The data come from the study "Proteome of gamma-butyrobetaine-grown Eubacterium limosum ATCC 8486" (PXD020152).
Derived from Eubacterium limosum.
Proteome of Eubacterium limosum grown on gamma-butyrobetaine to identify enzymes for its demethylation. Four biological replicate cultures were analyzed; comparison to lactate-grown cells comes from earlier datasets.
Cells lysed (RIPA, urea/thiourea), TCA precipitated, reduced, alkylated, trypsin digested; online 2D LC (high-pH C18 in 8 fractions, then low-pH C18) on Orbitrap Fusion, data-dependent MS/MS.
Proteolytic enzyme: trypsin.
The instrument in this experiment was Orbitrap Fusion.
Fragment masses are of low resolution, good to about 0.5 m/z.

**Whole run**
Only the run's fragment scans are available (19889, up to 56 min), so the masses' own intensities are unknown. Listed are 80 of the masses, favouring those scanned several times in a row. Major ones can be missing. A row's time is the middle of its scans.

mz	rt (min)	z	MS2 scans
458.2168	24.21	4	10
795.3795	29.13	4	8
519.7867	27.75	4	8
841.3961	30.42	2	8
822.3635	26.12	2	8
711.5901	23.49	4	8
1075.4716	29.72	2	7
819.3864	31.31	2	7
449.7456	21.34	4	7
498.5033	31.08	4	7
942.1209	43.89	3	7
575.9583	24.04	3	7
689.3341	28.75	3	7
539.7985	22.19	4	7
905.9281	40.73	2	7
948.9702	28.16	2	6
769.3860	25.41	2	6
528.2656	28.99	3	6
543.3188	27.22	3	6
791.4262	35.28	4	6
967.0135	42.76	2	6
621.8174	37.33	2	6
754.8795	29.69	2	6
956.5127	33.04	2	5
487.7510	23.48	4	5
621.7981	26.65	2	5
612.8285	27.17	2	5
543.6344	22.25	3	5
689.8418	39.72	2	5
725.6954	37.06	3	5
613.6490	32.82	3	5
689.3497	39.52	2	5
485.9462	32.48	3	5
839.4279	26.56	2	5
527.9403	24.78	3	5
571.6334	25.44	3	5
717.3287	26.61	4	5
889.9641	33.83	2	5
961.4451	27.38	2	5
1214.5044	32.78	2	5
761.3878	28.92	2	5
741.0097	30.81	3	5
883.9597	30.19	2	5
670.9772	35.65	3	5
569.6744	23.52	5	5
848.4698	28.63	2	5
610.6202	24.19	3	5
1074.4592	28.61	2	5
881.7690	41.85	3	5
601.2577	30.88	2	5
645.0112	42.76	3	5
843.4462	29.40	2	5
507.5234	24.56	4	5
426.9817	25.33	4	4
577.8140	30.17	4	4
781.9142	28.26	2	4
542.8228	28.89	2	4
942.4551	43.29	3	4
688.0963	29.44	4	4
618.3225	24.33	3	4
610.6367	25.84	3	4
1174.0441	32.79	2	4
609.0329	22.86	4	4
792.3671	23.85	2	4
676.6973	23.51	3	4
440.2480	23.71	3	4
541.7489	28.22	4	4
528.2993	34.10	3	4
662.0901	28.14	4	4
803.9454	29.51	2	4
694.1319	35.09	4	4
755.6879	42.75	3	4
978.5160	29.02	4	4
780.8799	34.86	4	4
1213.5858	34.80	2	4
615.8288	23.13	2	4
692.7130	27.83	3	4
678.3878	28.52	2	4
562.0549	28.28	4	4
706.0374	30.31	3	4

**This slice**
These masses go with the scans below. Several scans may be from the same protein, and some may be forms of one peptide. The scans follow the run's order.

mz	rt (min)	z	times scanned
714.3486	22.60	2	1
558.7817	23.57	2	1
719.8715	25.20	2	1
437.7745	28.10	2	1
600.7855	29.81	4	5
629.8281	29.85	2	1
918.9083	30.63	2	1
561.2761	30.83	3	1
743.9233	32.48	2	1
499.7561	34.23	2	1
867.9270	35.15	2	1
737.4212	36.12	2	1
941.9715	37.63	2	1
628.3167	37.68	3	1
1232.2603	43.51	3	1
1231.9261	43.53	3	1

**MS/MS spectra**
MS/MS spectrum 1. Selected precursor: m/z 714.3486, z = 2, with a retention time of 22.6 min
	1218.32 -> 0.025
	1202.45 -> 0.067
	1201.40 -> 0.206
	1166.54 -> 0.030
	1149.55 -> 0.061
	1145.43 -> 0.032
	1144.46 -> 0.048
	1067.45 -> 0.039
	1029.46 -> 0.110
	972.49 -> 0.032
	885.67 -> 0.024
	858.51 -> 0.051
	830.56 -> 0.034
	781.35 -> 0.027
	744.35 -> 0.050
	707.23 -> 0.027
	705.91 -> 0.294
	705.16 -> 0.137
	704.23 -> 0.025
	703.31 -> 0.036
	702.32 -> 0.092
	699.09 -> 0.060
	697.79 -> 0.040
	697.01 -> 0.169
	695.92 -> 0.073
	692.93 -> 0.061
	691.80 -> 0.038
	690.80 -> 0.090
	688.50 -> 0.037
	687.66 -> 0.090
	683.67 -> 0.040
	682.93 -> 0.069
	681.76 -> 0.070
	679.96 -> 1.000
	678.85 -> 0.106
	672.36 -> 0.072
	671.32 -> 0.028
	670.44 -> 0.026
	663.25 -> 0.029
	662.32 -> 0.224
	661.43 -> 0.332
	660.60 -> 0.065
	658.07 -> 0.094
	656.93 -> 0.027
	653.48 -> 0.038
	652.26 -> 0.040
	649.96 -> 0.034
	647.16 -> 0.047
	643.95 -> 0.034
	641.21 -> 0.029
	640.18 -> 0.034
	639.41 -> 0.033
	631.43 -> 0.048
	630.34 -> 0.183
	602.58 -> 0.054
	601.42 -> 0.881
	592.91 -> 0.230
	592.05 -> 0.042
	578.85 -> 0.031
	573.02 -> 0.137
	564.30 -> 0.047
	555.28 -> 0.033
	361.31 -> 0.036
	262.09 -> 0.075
Leading candidate: IIGN(+0.98)GNNNGPDVSR
Confidence: almost certain, 98%
Next best: n/a
From: ATP-dependent protease ATP-binding subunit HslU (B2M23_19130, A0AAC9QXB7)
Peak annotations: 262.09 [y(2)] | 361.31 [y(3)] | 555.28 [y(5)-H2O] | 573.02 [y(5) or y(11)^2+] | 601.42 [y(12)^2+] | 630.34 [y(6)] | 631.43 [y(6) iso1] | 658.07 [y(13)^2+] | 705.16 [parent-H2O^2+] | 744.35 [y(7)] | 781.35 [b(8)-NH3] | 972.49 [y(9)] | 1029.46 [y(10)] | 1067.45 [b(11)] | 1144.46 [y(11)] | 1145.43 [y(11) iso1] | 1149.55 [b(12)-NH3] | 1166.54 [b(12)] | 1201.40 [y(12)] | 1202.45 [y(12) iso1]

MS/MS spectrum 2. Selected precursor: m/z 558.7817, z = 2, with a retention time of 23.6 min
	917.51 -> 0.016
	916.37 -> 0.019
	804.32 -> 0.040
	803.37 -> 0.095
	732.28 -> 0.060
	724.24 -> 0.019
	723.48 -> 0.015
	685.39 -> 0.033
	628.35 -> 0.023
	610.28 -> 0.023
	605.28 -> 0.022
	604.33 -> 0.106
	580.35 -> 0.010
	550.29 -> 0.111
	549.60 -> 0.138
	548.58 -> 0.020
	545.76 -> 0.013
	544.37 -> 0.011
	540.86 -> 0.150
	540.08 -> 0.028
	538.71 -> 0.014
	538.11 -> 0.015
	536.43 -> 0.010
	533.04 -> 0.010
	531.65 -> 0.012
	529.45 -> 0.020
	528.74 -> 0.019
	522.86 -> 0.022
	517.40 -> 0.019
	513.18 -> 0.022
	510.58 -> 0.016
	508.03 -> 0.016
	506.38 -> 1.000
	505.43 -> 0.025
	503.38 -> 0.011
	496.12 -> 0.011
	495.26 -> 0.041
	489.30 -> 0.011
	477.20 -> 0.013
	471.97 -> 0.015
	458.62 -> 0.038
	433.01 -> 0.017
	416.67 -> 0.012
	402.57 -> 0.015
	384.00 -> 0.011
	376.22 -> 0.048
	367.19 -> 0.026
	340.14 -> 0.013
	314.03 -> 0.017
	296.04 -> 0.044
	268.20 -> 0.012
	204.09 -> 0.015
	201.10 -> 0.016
Leading candidate: EAIAQDLGDGK
Confidence: almost certain, 99%
Next best: n/a
From: ATP-dependent protease ATP-binding subunit HslU (B2M23_19130, A0AAC9QXB7)
Peak annotations: 296.04 [b(3)-H2O] | 367.19 [b(4)-H2O] | 376.22 [y(4)] | 495.26 [b(5)-H2O] | 496.12 [b(5)-H2O iso1] | 513.18 [b(5)] | 549.60 [parent-H2O^2+] | 604.33 [y(6)] | 605.28 [y(6) iso1] | 610.28 [b(6)-H2O] | 628.35 [b(6)] | 732.28 [y(7)] | 803.37 [y(8)] | 804.32 [y(8) iso1]

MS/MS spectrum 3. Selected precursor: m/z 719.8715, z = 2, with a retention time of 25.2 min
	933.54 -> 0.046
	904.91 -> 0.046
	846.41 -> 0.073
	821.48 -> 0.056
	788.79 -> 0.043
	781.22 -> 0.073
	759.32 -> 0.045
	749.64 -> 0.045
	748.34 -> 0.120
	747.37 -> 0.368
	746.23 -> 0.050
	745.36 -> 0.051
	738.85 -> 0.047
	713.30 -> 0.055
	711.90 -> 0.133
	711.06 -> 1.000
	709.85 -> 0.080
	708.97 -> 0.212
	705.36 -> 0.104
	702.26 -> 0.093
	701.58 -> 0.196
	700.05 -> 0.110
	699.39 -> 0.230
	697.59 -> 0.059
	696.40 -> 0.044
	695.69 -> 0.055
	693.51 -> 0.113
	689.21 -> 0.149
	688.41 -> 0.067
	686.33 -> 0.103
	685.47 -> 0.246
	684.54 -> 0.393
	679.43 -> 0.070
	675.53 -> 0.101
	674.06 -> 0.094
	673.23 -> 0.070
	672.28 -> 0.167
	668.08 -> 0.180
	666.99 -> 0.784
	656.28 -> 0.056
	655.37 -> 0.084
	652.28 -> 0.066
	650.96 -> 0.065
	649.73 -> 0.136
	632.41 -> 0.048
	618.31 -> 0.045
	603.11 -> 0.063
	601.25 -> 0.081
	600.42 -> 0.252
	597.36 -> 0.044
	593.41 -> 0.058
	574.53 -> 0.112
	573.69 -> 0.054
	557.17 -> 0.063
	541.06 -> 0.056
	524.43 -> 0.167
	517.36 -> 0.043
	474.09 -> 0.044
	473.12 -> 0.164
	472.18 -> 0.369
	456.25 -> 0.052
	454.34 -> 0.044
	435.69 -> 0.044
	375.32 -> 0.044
Leading candidate: EYVNSVFKPAER
Confidence: almost certain, 99%
Next best: n/a
From: ATP-dependent protease ATP-binding subunit HslU (B2M23_19130, A0AAC9QXB7)
Peak annotations: 472.18 [y(4)] | 524.43 [y(9)^2+] | 593.41 [b(5)] | 600.42 [y(5)] | 601.25 [y(5) iso1] | 655.37 [y(11)^2+] | 711.06 [parent-H2O^2+] | 747.37 [y(6)] | 748.34 [y(6) iso1] | 821.48 [b(7)-H2O] | 846.41 [y(7)] | 933.54 [y(8)]

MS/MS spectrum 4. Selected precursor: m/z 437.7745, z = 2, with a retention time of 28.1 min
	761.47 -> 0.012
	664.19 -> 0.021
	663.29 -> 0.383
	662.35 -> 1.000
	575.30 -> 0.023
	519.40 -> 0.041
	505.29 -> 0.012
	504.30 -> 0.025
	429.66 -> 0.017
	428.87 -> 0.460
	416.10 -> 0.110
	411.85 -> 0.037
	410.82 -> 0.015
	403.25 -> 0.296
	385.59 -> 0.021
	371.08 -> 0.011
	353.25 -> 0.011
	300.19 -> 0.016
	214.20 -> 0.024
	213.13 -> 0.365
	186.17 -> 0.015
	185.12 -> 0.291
Leading candidate: LVSAPFIK
Confidence: almost certain, 99%
Next best: n/a
From: ATP-dependent protease ATP-binding subunit HslU (B2M23_19130, A0AAC9QXB7)
Peak annotations: 185.12 [a(2)] | 213.13 [b(2)] | 300.19 [b(3)] | 428.87 [parent-H2O^2+] | 504.30 [y(4)] | 575.30 [y(5)] | 662.35 [y(6)] | 663.29 [y(6) iso1]

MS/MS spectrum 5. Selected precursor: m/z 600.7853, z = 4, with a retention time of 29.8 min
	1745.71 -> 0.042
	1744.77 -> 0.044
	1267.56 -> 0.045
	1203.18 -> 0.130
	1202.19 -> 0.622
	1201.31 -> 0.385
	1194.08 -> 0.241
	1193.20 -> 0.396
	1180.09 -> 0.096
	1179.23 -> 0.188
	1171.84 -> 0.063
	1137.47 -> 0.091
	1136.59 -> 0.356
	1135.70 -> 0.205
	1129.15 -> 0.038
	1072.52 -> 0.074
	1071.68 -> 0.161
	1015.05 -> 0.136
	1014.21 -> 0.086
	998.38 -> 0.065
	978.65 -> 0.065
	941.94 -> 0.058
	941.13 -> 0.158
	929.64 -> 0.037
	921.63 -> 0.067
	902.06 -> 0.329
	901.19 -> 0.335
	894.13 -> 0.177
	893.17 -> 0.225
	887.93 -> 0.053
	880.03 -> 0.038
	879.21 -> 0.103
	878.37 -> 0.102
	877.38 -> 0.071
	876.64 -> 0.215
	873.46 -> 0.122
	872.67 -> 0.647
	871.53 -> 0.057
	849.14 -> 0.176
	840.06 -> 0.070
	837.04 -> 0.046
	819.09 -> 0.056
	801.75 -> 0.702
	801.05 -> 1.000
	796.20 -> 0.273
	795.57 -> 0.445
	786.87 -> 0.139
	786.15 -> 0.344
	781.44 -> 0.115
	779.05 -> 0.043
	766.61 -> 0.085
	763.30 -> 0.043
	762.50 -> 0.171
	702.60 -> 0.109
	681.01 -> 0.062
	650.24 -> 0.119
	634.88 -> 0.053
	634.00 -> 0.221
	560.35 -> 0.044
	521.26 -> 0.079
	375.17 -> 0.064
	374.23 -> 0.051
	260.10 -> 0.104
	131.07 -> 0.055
Leading candidate: unknown

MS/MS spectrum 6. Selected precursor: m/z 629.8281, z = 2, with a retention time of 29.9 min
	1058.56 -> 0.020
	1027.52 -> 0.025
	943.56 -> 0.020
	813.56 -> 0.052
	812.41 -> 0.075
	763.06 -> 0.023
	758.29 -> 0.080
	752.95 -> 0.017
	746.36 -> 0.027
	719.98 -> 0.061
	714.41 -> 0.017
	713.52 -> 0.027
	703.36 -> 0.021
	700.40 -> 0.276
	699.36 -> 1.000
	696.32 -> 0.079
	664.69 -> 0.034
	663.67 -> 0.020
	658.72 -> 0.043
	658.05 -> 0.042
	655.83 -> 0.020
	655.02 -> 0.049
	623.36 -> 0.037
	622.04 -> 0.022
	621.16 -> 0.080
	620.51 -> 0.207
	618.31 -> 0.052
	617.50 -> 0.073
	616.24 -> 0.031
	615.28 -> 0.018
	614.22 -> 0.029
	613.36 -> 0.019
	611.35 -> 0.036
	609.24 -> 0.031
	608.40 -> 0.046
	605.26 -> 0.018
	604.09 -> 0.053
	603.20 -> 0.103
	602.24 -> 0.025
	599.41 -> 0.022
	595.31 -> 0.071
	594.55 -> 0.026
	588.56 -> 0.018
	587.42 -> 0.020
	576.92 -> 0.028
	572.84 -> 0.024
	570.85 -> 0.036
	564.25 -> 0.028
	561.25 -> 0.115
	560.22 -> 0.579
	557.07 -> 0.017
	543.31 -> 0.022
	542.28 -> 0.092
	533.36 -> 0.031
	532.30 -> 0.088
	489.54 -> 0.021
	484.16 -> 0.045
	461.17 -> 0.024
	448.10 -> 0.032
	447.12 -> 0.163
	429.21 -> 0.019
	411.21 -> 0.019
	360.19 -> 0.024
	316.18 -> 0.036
Leading candidate: ISDMIPELQGR
Confidence: almost certain, 99%
Next best: n/a
From: ATP-dependent protease ATP-binding subunit HslU (B2M23_19130, A0AAC9QXB7)
Peak annotations: 316.18 [b(3)] | 360.19 [y(3)] | 447.12 [b(4)] | 448.10 [b(4) iso1] | 532.30 [a(5)] | 542.28 [b(5)-H2O] | 543.31 [b(5)-H2O iso1] | 560.22 [b(5)] | 561.25 [b(5) iso1] | 602.24 [y(5)] | 620.51 [parent-H2O^2+] | 699.36 [y(6)] | 700.40 [y(6) iso1] | 758.29 [a(7)] | 812.41 [y(7)] | 1027.52 [b(9)]

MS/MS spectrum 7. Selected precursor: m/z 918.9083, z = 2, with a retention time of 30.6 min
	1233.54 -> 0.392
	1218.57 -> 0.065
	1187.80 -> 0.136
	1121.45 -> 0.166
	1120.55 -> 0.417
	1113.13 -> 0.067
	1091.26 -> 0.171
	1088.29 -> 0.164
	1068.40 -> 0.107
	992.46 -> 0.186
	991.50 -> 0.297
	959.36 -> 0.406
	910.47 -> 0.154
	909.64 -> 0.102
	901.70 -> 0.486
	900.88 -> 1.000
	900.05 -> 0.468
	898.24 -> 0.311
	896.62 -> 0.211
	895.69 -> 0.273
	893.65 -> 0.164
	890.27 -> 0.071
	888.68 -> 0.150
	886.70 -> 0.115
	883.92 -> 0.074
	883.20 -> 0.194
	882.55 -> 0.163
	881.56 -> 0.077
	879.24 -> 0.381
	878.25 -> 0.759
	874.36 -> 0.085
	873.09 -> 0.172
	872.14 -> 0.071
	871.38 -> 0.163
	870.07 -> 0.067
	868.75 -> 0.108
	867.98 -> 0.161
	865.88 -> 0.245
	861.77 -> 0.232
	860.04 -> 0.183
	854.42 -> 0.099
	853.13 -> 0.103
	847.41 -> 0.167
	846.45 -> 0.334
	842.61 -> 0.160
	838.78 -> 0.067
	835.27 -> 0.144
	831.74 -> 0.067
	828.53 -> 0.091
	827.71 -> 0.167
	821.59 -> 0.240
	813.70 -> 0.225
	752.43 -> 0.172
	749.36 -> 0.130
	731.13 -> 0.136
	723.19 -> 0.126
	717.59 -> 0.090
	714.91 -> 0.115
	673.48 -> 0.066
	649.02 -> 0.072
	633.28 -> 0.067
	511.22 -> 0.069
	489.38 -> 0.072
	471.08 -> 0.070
Leading candidate: MEDEVIEIEVEDDGSK
Confidence: almost certain, 99%
Next best: n/a
From: ATP-dependent protease ATP-binding subunit HslU (B2M23_19130, A0AAC9QXB7)
Peak annotations: 633.28 [y(6)-NH3] | 749.36 [y(7)] | 846.45 [b(7)] | 847.41 [b(7) iso1] | 878.25 [y(8)] | 879.24 [y(8) iso1] | 959.36 [b(8)] | 991.50 [y(9)] | 992.46 [y(9) iso1] | 1088.29 [b(9)] | 1120.55 [y(10)] | 1121.45 [y(10) iso1] | 1233.54 [y(11)]

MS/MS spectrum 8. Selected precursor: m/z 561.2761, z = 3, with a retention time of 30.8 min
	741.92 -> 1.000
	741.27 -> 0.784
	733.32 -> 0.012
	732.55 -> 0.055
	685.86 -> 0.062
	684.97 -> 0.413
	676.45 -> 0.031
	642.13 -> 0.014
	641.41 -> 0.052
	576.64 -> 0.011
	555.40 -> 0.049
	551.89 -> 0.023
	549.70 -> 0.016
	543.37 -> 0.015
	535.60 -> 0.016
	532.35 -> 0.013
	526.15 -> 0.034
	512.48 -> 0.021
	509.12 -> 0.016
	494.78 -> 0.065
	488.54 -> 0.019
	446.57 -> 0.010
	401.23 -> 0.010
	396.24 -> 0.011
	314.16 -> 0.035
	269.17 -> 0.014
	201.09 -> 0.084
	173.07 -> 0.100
Leading candidate: SLLSEEMRDEFTPK
Confidence: almost certain, 99%
Next best: n/a
From: ATP-dependent protease ATP-binding subunit HslU (B2M23_19130, A0AAC9QXB7)
Peak annotations: 173.07 [a(2) or y(3)^2+] | 201.09 [b(2)] | 314.16 [b(3)] | 494.78 [y(12)^3+] | 512.48 [y(8)^2+] | 555.40 [parent-H2O^3+] | 684.97 [y(11)^2+] | 732.55 [y(12)-H2O^2+] | 741.27 [y(12)^2+]

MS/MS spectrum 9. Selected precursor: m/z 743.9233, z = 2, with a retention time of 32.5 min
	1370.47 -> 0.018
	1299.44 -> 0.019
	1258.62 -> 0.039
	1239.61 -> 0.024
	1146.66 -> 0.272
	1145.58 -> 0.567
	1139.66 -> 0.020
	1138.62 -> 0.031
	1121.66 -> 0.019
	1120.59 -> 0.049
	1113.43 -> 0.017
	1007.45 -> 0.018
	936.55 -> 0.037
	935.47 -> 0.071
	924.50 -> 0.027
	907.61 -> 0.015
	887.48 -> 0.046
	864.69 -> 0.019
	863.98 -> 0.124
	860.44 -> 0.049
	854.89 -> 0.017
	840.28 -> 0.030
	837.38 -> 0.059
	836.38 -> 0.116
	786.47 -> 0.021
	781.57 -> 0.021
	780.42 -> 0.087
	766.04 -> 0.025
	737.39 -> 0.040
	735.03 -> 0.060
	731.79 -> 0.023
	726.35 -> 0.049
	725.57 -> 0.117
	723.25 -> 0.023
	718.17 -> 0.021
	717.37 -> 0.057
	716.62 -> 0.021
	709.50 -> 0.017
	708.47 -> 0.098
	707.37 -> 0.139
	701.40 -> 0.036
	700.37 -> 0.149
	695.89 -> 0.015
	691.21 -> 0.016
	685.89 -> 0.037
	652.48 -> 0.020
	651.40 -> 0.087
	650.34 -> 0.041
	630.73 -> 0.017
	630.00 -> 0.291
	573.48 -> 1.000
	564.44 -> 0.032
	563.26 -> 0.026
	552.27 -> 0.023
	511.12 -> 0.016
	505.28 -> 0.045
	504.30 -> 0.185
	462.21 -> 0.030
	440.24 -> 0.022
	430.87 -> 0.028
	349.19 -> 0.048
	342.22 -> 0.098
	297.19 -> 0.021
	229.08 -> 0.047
Leading candidate: DILPIVEGSTITTK
Confidence: almost certain, 99%
Next best: n/a
From: ATP-dependent protease ATP-binding subunit HslU (B2M23_19130, A0AAC9QXB7)
Peak annotations: 229.08 [b(2)] | 342.22 [b(3)] | 349.19 [y(3)] | 462.21 [y(4)] | 552.27 [b(5)] | 563.26 [y(5)] | 573.48 [y(11)^2+] | 630.00 [y(12)^2+] | 650.34 [y(6)] | 651.40 [b(6)] | 652.48 [b(6) iso1] | 707.37 [y(7)] | 735.03 [parent-H2O^2+] | 780.42 [b(7)] | 781.57 [b(7) iso1] | 836.38 [y(8)] | 924.50 [b(9)] | 935.47 [y(9)] | 936.55 [y(9) iso1] | 1120.59 [b(11)-H2O] | 1121.66 [b(11)-H2O iso1] | 1138.62 [b(11)] | 1139.66 [b(11) iso1] | 1145.58 [y(11)] | 1146.66 [y(11) iso1] | 1239.61 [b(12)] | 1258.62 [y(12)]

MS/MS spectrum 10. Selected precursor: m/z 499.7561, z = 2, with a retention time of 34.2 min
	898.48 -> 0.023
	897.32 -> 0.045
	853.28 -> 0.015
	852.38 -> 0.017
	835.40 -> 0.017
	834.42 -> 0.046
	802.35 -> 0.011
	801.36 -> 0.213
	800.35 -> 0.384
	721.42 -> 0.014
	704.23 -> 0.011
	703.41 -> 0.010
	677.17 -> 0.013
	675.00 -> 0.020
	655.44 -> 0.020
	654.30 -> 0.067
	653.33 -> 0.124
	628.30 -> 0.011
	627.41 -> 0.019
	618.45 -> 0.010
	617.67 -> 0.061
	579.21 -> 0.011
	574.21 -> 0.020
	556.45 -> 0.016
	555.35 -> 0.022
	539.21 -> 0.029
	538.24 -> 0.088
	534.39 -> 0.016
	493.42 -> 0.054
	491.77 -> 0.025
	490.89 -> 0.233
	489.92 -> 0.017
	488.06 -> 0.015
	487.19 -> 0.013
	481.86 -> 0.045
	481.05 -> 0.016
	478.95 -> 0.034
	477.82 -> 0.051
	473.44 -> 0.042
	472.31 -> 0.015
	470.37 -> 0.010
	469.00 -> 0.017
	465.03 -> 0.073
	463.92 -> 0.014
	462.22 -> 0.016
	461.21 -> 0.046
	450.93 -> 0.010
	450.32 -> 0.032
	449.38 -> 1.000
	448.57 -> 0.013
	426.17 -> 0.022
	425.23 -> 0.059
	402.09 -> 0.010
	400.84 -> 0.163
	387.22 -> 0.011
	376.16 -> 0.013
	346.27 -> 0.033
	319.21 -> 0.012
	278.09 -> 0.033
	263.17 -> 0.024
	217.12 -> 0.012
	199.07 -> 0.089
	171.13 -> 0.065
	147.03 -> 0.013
Leading candidate: TPFDIFMK
Confidence: almost certain, 99%
Next best: n/a
From: ATP-dependent protease ATP-binding subunit HslU (B2M23_19130, A0AAC9QXB7)
Peak annotations: 171.13 [a(2)] | 199.07 [b(2)] | 278.09 [y(2)] | 346.27 [b(3)] | 400.84 [y(6)^2+] | 425.23 [y(3)] | 426.17 [y(3) iso1] | 449.38 [y(7)^2+] | 461.21 [b(4)] | 462.22 [b(4) iso1] | 490.89 [parent-H2O^2+] | 538.24 [y(4)] | 539.21 [y(4) iso1] | 653.33 [y(5)] | 654.30 [y(5) iso1] | 800.35 [y(6)] | 801.36 [y(6) iso1] | 834.42 [b(7)-H2O] | 835.40 [b(7)-H2O iso1] | 897.32 [y(7)] | 898.48 [y(7) iso1]

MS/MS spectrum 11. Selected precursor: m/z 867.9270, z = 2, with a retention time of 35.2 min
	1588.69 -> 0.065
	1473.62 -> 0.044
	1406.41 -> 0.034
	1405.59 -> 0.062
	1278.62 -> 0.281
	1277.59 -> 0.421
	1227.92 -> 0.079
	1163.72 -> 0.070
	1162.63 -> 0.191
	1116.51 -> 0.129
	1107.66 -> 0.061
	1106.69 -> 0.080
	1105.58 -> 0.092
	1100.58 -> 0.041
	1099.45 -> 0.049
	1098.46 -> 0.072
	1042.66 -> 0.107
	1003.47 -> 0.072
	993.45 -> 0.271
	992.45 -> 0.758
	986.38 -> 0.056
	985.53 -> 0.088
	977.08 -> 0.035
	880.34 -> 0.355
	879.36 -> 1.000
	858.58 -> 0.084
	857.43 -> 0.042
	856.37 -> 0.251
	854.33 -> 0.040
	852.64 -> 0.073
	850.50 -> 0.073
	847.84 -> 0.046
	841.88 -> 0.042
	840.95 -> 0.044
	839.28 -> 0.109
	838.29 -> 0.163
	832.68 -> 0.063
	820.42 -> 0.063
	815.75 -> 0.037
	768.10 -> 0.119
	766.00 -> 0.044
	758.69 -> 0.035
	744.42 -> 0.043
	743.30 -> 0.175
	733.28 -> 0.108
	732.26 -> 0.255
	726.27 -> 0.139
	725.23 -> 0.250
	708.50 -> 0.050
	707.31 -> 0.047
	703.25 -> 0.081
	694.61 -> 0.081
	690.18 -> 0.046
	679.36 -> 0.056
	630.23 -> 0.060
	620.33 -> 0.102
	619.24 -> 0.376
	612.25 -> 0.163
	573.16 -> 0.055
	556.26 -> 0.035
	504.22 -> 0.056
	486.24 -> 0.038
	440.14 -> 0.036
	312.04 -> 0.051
Leading candidate: EAEQN(+0.98)GIIFIDEIDK
Confidence: almost certain, 99%
Next best: n/a
From: ATP-dependent protease ATP-binding subunit HslU (B2M23_19130, A0AAC9QXB7)
Peak annotations: 312.04 [b(3)-H2O] | 486.24 [y(4)-H2O] | 504.22 [y(4)] | 556.26 [b(5)-NH3] | 573.16 [b(5)] | 612.25 [b(6)-H2O] | 619.24 [y(5)] | 620.33 [y(5) iso1] | 630.23 [b(6)] | 703.25 [y(12)^2+] | 725.23 [b(7)-H2O] | 732.26 [y(6)] | 733.28 [y(6) iso1] | 743.30 [b(7)] | 744.42 [b(7) iso1] | 768.10 [y(13)^2+] | 838.29 [b(8)-H2O] | 839.28 [b(8)-H2O iso1] | 856.37 [b(8)] | 857.43 [b(8) iso1] | 879.36 [y(7)] | 880.34 [y(7) iso1] | 985.53 [b(9)-H2O] | 992.45 [y(8)] | 993.45 [y(8) iso1] | 1003.47 [b(9)] | 1098.46 [b(10)-H2O] | 1105.58 [y(9)] | 1106.69 [y(9) iso1] | 1116.51 [b(10)] | 1162.63 [y(10)] | 1163.72 [y(10) iso1] | 1277.59 [y(11)] | 1278.62 [y(11) iso1] | 1405.59 [y(12)] | 1406.41 [y(12) iso1] | 1473.62 [b(13)]

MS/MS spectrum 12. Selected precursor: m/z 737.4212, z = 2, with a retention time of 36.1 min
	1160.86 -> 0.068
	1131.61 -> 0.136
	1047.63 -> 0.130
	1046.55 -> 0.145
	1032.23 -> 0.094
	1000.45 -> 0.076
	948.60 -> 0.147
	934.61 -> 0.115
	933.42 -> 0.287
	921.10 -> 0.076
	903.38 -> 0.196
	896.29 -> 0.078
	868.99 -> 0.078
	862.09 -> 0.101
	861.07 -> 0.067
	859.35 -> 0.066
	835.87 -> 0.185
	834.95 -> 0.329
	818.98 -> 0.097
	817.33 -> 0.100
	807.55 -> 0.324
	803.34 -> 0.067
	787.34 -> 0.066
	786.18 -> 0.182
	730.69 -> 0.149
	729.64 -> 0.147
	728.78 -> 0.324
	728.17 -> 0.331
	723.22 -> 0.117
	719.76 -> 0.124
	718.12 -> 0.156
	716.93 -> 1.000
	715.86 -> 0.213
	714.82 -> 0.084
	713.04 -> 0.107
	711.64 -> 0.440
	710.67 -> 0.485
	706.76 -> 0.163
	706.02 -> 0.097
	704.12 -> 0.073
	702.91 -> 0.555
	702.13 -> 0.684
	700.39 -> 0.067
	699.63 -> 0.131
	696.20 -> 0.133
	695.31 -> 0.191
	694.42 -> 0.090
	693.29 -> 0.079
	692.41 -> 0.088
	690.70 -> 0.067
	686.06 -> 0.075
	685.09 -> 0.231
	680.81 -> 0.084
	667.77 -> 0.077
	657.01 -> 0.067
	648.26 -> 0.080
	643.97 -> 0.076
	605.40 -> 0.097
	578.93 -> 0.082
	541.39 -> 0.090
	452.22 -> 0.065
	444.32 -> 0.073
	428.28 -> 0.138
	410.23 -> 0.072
Leading candidate: SGGLLLFDINTPVK
Confidence: highly likely, 90%
Next best: n/a
From: SAM-dependent methyltransferase (B2M23_10385, A0AAC9W3I3)
Peak annotations: 410.23 [b(5)-H2O] | 428.28 [b(5)] | 444.32 [y(4)] | 541.39 [b(6)] | 728.17 [parent-H2O^2+] | 803.34 [b(8)] | 933.42 [y(8)] | 934.61 [y(8) iso1] | 1046.55 [y(9)] | 1131.61 [b(11)]

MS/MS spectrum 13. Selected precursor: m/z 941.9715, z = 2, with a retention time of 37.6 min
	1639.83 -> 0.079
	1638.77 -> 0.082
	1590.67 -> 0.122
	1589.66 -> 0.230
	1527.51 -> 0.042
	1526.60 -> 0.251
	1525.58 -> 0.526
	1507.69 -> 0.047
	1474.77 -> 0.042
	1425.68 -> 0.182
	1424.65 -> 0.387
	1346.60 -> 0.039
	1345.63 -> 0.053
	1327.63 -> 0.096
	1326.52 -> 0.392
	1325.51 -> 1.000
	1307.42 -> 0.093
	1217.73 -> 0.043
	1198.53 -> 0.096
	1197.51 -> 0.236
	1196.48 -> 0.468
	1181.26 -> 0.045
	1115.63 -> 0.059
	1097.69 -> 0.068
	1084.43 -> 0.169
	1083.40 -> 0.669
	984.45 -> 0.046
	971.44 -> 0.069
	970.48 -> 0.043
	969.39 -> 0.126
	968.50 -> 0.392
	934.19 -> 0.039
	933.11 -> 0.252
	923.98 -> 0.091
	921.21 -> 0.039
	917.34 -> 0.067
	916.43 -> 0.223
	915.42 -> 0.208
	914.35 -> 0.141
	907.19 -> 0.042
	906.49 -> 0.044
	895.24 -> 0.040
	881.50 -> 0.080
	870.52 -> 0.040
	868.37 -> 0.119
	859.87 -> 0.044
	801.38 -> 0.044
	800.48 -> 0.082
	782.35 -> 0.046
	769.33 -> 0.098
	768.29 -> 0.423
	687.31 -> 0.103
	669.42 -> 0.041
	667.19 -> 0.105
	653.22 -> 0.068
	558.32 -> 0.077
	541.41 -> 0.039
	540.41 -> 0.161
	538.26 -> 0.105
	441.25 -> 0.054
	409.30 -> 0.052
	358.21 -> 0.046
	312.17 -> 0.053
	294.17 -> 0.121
Leading candidate: FPITVELDSLTEEDFK
Confidence: almost certain, 99%
Next best: n/a
From: ATP-dependent protease ATP-binding subunit HslU (B2M23_19130, A0AAC9QXB7)
Peak annotations: 294.17 [y(2)] | 358.21 [b(3)] | 409.30 [y(3)] | 441.25 [b(4)-H2O] | 538.26 [y(4)] | 540.41 [b(5)-H2O] | 541.41 [b(5)-H2O iso1] | 558.32 [b(5)] | 667.19 [y(5)] | 669.42 [b(6)-H2O] | 687.31 [b(6)] | 768.29 [y(6)] | 769.33 [y(6) iso1] | 782.35 [b(7)-H2O] | 800.48 [b(7)] | 801.38 [b(7) iso1] | 868.37 [y(15)^2+] | 881.50 [y(7)] | 915.42 [b(8)] | 933.11 [parent-H2O^2+] | 968.50 [y(8)] | 969.39 [y(8) iso1] | 984.45 [b(9)-H2O] | 1083.40 [y(9)] | 1084.43 [y(9) iso1] | 1115.63 [b(10)] | 1196.48 [y(10)] | 1197.51 [y(10) iso1] | 1325.51 [y(11)] | 1326.52 [y(11) iso1] | 1345.63 [b(12)] | 1346.60 [b(12) iso1] | 1424.65 [y(12)] | 1425.68 [y(12) iso1] | 1474.77 [b(13)] | 1507.69 [y(13)-H2O] | 1525.58 [y(13)] | 1526.60 [y(13) iso1] | 1589.66 [b(14)] | 1590.67 [b(14) iso1] | 1638.77 [y(14)] | 1639.83 [y(14) iso1]

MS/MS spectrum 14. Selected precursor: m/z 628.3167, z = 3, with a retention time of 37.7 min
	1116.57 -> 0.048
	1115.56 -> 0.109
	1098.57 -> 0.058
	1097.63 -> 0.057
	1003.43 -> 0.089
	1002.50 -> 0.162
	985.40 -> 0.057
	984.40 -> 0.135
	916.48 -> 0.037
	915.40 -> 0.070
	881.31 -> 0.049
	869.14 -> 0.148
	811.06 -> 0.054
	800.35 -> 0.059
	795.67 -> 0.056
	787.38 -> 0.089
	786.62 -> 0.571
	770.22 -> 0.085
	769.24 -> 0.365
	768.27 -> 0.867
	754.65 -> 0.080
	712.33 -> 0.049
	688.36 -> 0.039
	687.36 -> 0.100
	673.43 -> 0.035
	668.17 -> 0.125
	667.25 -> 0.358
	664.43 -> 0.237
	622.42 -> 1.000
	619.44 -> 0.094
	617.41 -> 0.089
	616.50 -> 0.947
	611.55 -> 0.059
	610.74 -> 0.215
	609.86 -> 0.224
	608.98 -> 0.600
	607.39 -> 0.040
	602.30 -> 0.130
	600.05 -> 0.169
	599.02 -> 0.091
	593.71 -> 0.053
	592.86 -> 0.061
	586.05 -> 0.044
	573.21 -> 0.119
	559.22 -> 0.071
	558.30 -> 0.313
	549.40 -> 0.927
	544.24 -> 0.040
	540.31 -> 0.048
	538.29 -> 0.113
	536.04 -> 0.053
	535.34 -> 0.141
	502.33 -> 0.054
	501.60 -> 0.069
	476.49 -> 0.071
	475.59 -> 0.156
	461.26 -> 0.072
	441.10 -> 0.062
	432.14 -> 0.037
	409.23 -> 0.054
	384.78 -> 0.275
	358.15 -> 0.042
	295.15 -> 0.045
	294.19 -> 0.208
Same neutral mass as scan 13, at another charge and at about the same time. Shared peaks include scan 13's b(8), b(10), y(2), y(3), y(4), y(5), y(6) and y(7).
Leading candidate: FPITVELDSLTEEDFK
Confidence: almost certain, 99%
Next best: n/a
From: ATP-dependent protease ATP-binding subunit HslU (B2M23_19130, A0AAC9QXB7)
Peak annotations: 294.19 [y(2)] | 358.15 [b(3)] | 384.78 [y(6)^2+] | 409.23 [y(3)] | 538.29 [y(4)] | 540.31 [b(5)-H2O] | 549.40 [b(10)-H2O^2+] | 558.30 [b(5) or b(10)^2+] | 599.02 [y(10)^2+] | 600.05 [b(11)-H2O^2+] | 608.98 [b(11)^2+] | 622.42 [parent-H2O^3+] | 664.43 [b(12)-H2O^2+] | 667.25 [y(5)] | 668.17 [y(5) iso1] | 673.43 [b(12)^2+] | 687.36 [b(6)] | 688.36 [b(6) iso1] | 768.27 [y(6)] | 769.24 [y(6) iso1] | 786.62 [b(14)-H2O^2+] | 800.35 [b(7)] | 869.14 [b(15)^2+] | 881.31 [y(7)] | 915.40 [b(8)] | 916.48 [b(8) iso1] | 1002.50 [b(9)] | 1003.43 [b(9) iso1] | 1097.63 [b(10)-H2O] | 1115.56 [b(10)] | 1116.57 [b(10) iso1]

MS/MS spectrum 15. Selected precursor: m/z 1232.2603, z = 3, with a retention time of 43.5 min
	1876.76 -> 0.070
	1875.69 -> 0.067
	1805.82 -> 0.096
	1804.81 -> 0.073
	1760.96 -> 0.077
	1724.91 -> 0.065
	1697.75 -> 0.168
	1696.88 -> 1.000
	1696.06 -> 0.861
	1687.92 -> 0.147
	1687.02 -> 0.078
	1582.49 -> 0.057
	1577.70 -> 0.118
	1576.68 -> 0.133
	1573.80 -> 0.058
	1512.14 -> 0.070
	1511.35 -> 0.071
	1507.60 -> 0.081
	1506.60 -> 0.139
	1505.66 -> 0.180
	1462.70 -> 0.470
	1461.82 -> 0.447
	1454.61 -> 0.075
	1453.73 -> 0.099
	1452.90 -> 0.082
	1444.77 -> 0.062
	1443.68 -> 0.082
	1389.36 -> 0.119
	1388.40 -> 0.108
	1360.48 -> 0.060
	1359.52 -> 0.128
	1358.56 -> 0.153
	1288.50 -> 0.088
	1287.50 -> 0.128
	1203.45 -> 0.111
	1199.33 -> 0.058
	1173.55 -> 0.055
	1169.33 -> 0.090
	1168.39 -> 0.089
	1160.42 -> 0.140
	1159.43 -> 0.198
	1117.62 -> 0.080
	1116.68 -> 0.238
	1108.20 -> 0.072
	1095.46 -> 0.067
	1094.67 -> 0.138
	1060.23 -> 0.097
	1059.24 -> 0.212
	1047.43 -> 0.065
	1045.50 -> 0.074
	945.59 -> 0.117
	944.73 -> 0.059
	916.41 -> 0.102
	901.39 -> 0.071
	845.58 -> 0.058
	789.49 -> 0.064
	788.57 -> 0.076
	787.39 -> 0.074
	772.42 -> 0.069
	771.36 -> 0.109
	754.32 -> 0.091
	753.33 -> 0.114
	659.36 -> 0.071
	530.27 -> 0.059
Leading candidate: TEDVNLVFEDDAIETLAQIAFAQNEEQENIGAR with an M+2 precursor
Confidence: highly likely, 95%
Next best: n/a
From: ATP-dependent protease ATP-binding subunit HslU (B2M23_19130, A0AAC9QXB7)
Peak annotations: 530.27 [y(5)] | 659.36 [y(6)] | 753.33 [b(7)-H2O or y(13)^2+] | 771.36 [b(7)] | 772.42 [b(7) iso1] | 787.39 [y(7)] | 845.58 [y(15)^2+] | 901.39 [b(8)-NH3] | 916.41 [y(8)] | 1045.50 [y(9)] | 1047.43 [b(9)] | 1059.24 [b(19)^2+] | 1094.67 [b(20)^2+] | 1116.68 [y(20)^2+] | 1159.43 [y(10)] | 1160.42 [y(10) iso1] | 1168.39 [b(21)^2+] | 1173.55 [y(21)^2+] | 1203.45 [b(22)^2+] | 1287.50 [y(11)] | 1288.50 [y(11) iso1] | 1358.56 [y(12)] | 1359.52 [y(12) iso1] | 1388.40 [y(25)^2+] | 1389.36 [b(25)^2+] | 1443.68 [b(13)-H2O] | 1453.73 [b(26)^2+] | 1461.82 [y(26)^2+] | 1505.66 [y(13)] | 1506.60 [y(13) iso1] | 1511.35 [y(27)^2+] | 1576.68 [y(14)] | 1577.70 [y(14) iso1] | 1582.49 [b(28)^2+] | 1696.06 [b(30)^2+] | 1804.81 [b(16)] | 1805.82 [b(16) iso1]

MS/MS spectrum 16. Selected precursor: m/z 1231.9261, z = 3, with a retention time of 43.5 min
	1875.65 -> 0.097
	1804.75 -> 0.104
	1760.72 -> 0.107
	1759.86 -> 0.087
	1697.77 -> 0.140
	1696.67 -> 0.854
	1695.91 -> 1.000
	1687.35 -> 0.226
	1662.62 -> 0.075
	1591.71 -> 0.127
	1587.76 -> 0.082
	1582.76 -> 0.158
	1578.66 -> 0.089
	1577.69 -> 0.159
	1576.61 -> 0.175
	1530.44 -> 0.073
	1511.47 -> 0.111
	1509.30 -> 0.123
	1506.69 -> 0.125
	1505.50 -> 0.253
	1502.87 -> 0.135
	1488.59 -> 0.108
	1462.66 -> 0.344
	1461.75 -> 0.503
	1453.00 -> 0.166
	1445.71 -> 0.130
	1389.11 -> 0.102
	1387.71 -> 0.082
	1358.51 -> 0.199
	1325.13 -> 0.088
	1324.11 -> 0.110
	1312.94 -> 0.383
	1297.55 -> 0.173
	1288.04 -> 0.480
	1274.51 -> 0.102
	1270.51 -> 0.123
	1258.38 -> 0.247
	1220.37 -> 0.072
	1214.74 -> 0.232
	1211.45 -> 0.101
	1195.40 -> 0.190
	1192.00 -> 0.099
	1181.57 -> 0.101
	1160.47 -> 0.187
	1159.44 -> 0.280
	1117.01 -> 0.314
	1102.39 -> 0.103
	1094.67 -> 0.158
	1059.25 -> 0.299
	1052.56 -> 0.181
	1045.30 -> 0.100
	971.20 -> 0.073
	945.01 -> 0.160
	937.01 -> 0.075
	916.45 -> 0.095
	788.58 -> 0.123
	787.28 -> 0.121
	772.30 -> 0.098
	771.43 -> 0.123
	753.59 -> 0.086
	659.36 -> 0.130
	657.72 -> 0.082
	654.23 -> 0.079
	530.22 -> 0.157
Leading candidate: TEDVNLVFEDDAIETLAQIAFAQNEEQENIGAR with an M+1 precursor
Confidence: about even, 55%
Next best: TEDVDLVFEDDAIETLAQIAFAQNEEQENIGAR (less likely, 35%)
Different peptides fit this precursor.
From: ATP-dependent protease ATP-binding subunit HslU (B2M23_19130, A0AAC9QXB7), if the peptide is right
Peak annotations, assuming the first: 530.22 [y(5)] | 654.23 [b(6)-H2O] | 659.36 [y(6)] | 771.43 [b(7)] | 787.28 [y(7)] | 916.45 [y(8)] | 945.01 [y(17)^2+] | 1045.30 [y(9)] | 1059.25 [b(19)^2+] | 1094.67 [b(20)^2+] | 1117.01 [y(20)^2+] | 1159.44 [y(10)] | 1160.47 [y(10) iso1] | 1270.51 [y(11)-NH3] | 1358.51 [y(12)] | 1389.11 [b(25)^2+] | 1461.75 [y(26)^2+] | 1488.59 [y(13)-NH3] | 1505.50 [y(13)] | 1506.69 [y(13) iso1] | 1511.47 [y(27)^2+] | 1576.61 [y(14)] | 1577.69 [y(14) iso1] | 1695.91 [b(30)^2+] | 1759.86 [b(32)^2+] | 1804.75 [b(16)] | 1875.65 [b(17)]

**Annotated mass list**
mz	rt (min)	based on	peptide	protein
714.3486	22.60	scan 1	IIGN(+0.98)GNNNGPDVSR	ATP-dependent protease ATP-binding subunit HslU (A0AAC9QXB7)
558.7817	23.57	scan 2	EAIAQDLGDGK	ATP-dependent protease ATP-binding subunit HslU (A0AAC9QXB7)
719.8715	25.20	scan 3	EYVNSVFKPAER	ATP-dependent protease ATP-binding subunit HslU (A0AAC9QXB7)
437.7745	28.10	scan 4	LVSAPFIK	ATP-dependent protease ATP-binding subunit HslU (A0AAC9QXB7)
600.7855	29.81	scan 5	unassigned	-
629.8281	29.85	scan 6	ISDMIPELQGR	ATP-dependent protease ATP-binding subunit HslU (A0AAC9QXB7)
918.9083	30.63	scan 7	MEDEVIEIEVEDDGSK	ATP-dependent protease ATP-binding subunit HslU (A0AAC9QXB7)
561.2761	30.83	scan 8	SLLSEEMRDEFTPK	ATP-dependent protease ATP-binding subunit HslU (A0AAC9QXB7)
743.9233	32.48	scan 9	DILPIVEGSTITTK	ATP-dependent protease ATP-binding subunit HslU (A0AAC9QXB7)
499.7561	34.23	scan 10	TPFDIFMK	ATP-dependent protease ATP-binding subunit HslU (A0AAC9QXB7)
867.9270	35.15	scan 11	EAEQN(+0.98)GIIFIDEIDK	ATP-dependent protease ATP-binding subunit HslU (A0AAC9QXB7)
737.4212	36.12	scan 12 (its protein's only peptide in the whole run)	SGGLLLFDINTPVK	SAM-dependent methyltransferase (A0AAC9W3I3) (rests on one peptide)
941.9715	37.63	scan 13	FPITVELDSLTEEDFK	ATP-dependent protease ATP-binding subunit HslU (A0AAC9QXB7)
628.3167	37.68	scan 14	FPITVELDSLTEEDFK	ATP-dependent protease ATP-binding subunit HslU (A0AAC9QXB7)
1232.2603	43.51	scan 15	TEDVNLVFEDDAIETLAQIAFAQNEEQENIGAR with an M+2 precursor	ATP-dependent protease ATP-binding subunit HslU (A0AAC9QXB7)
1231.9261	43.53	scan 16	TEDVNLVFEDDAIETLAQIAFAQNEEQENIGAR with an M+1 precursor (uncertain)	ATP-dependent protease ATP-binding subunit HslU (A0AAC9QXB7), if the peptide is right

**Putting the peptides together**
- Scans 1, 2, 3, 4, 6, 7, 8, 9, 10, 11, 13, 14 and 15: 12 peptides of ATP-dependent protease ATP-binding subunit HslU (B2M23_19130, A0AAC9QXB7). These scans cover residues 40-53, 75-82, 149-156, 187-213, 276-304, 310-323, 345-371, 391-423 and 453-464 of its 473 residues. Scan 16 may belong here too.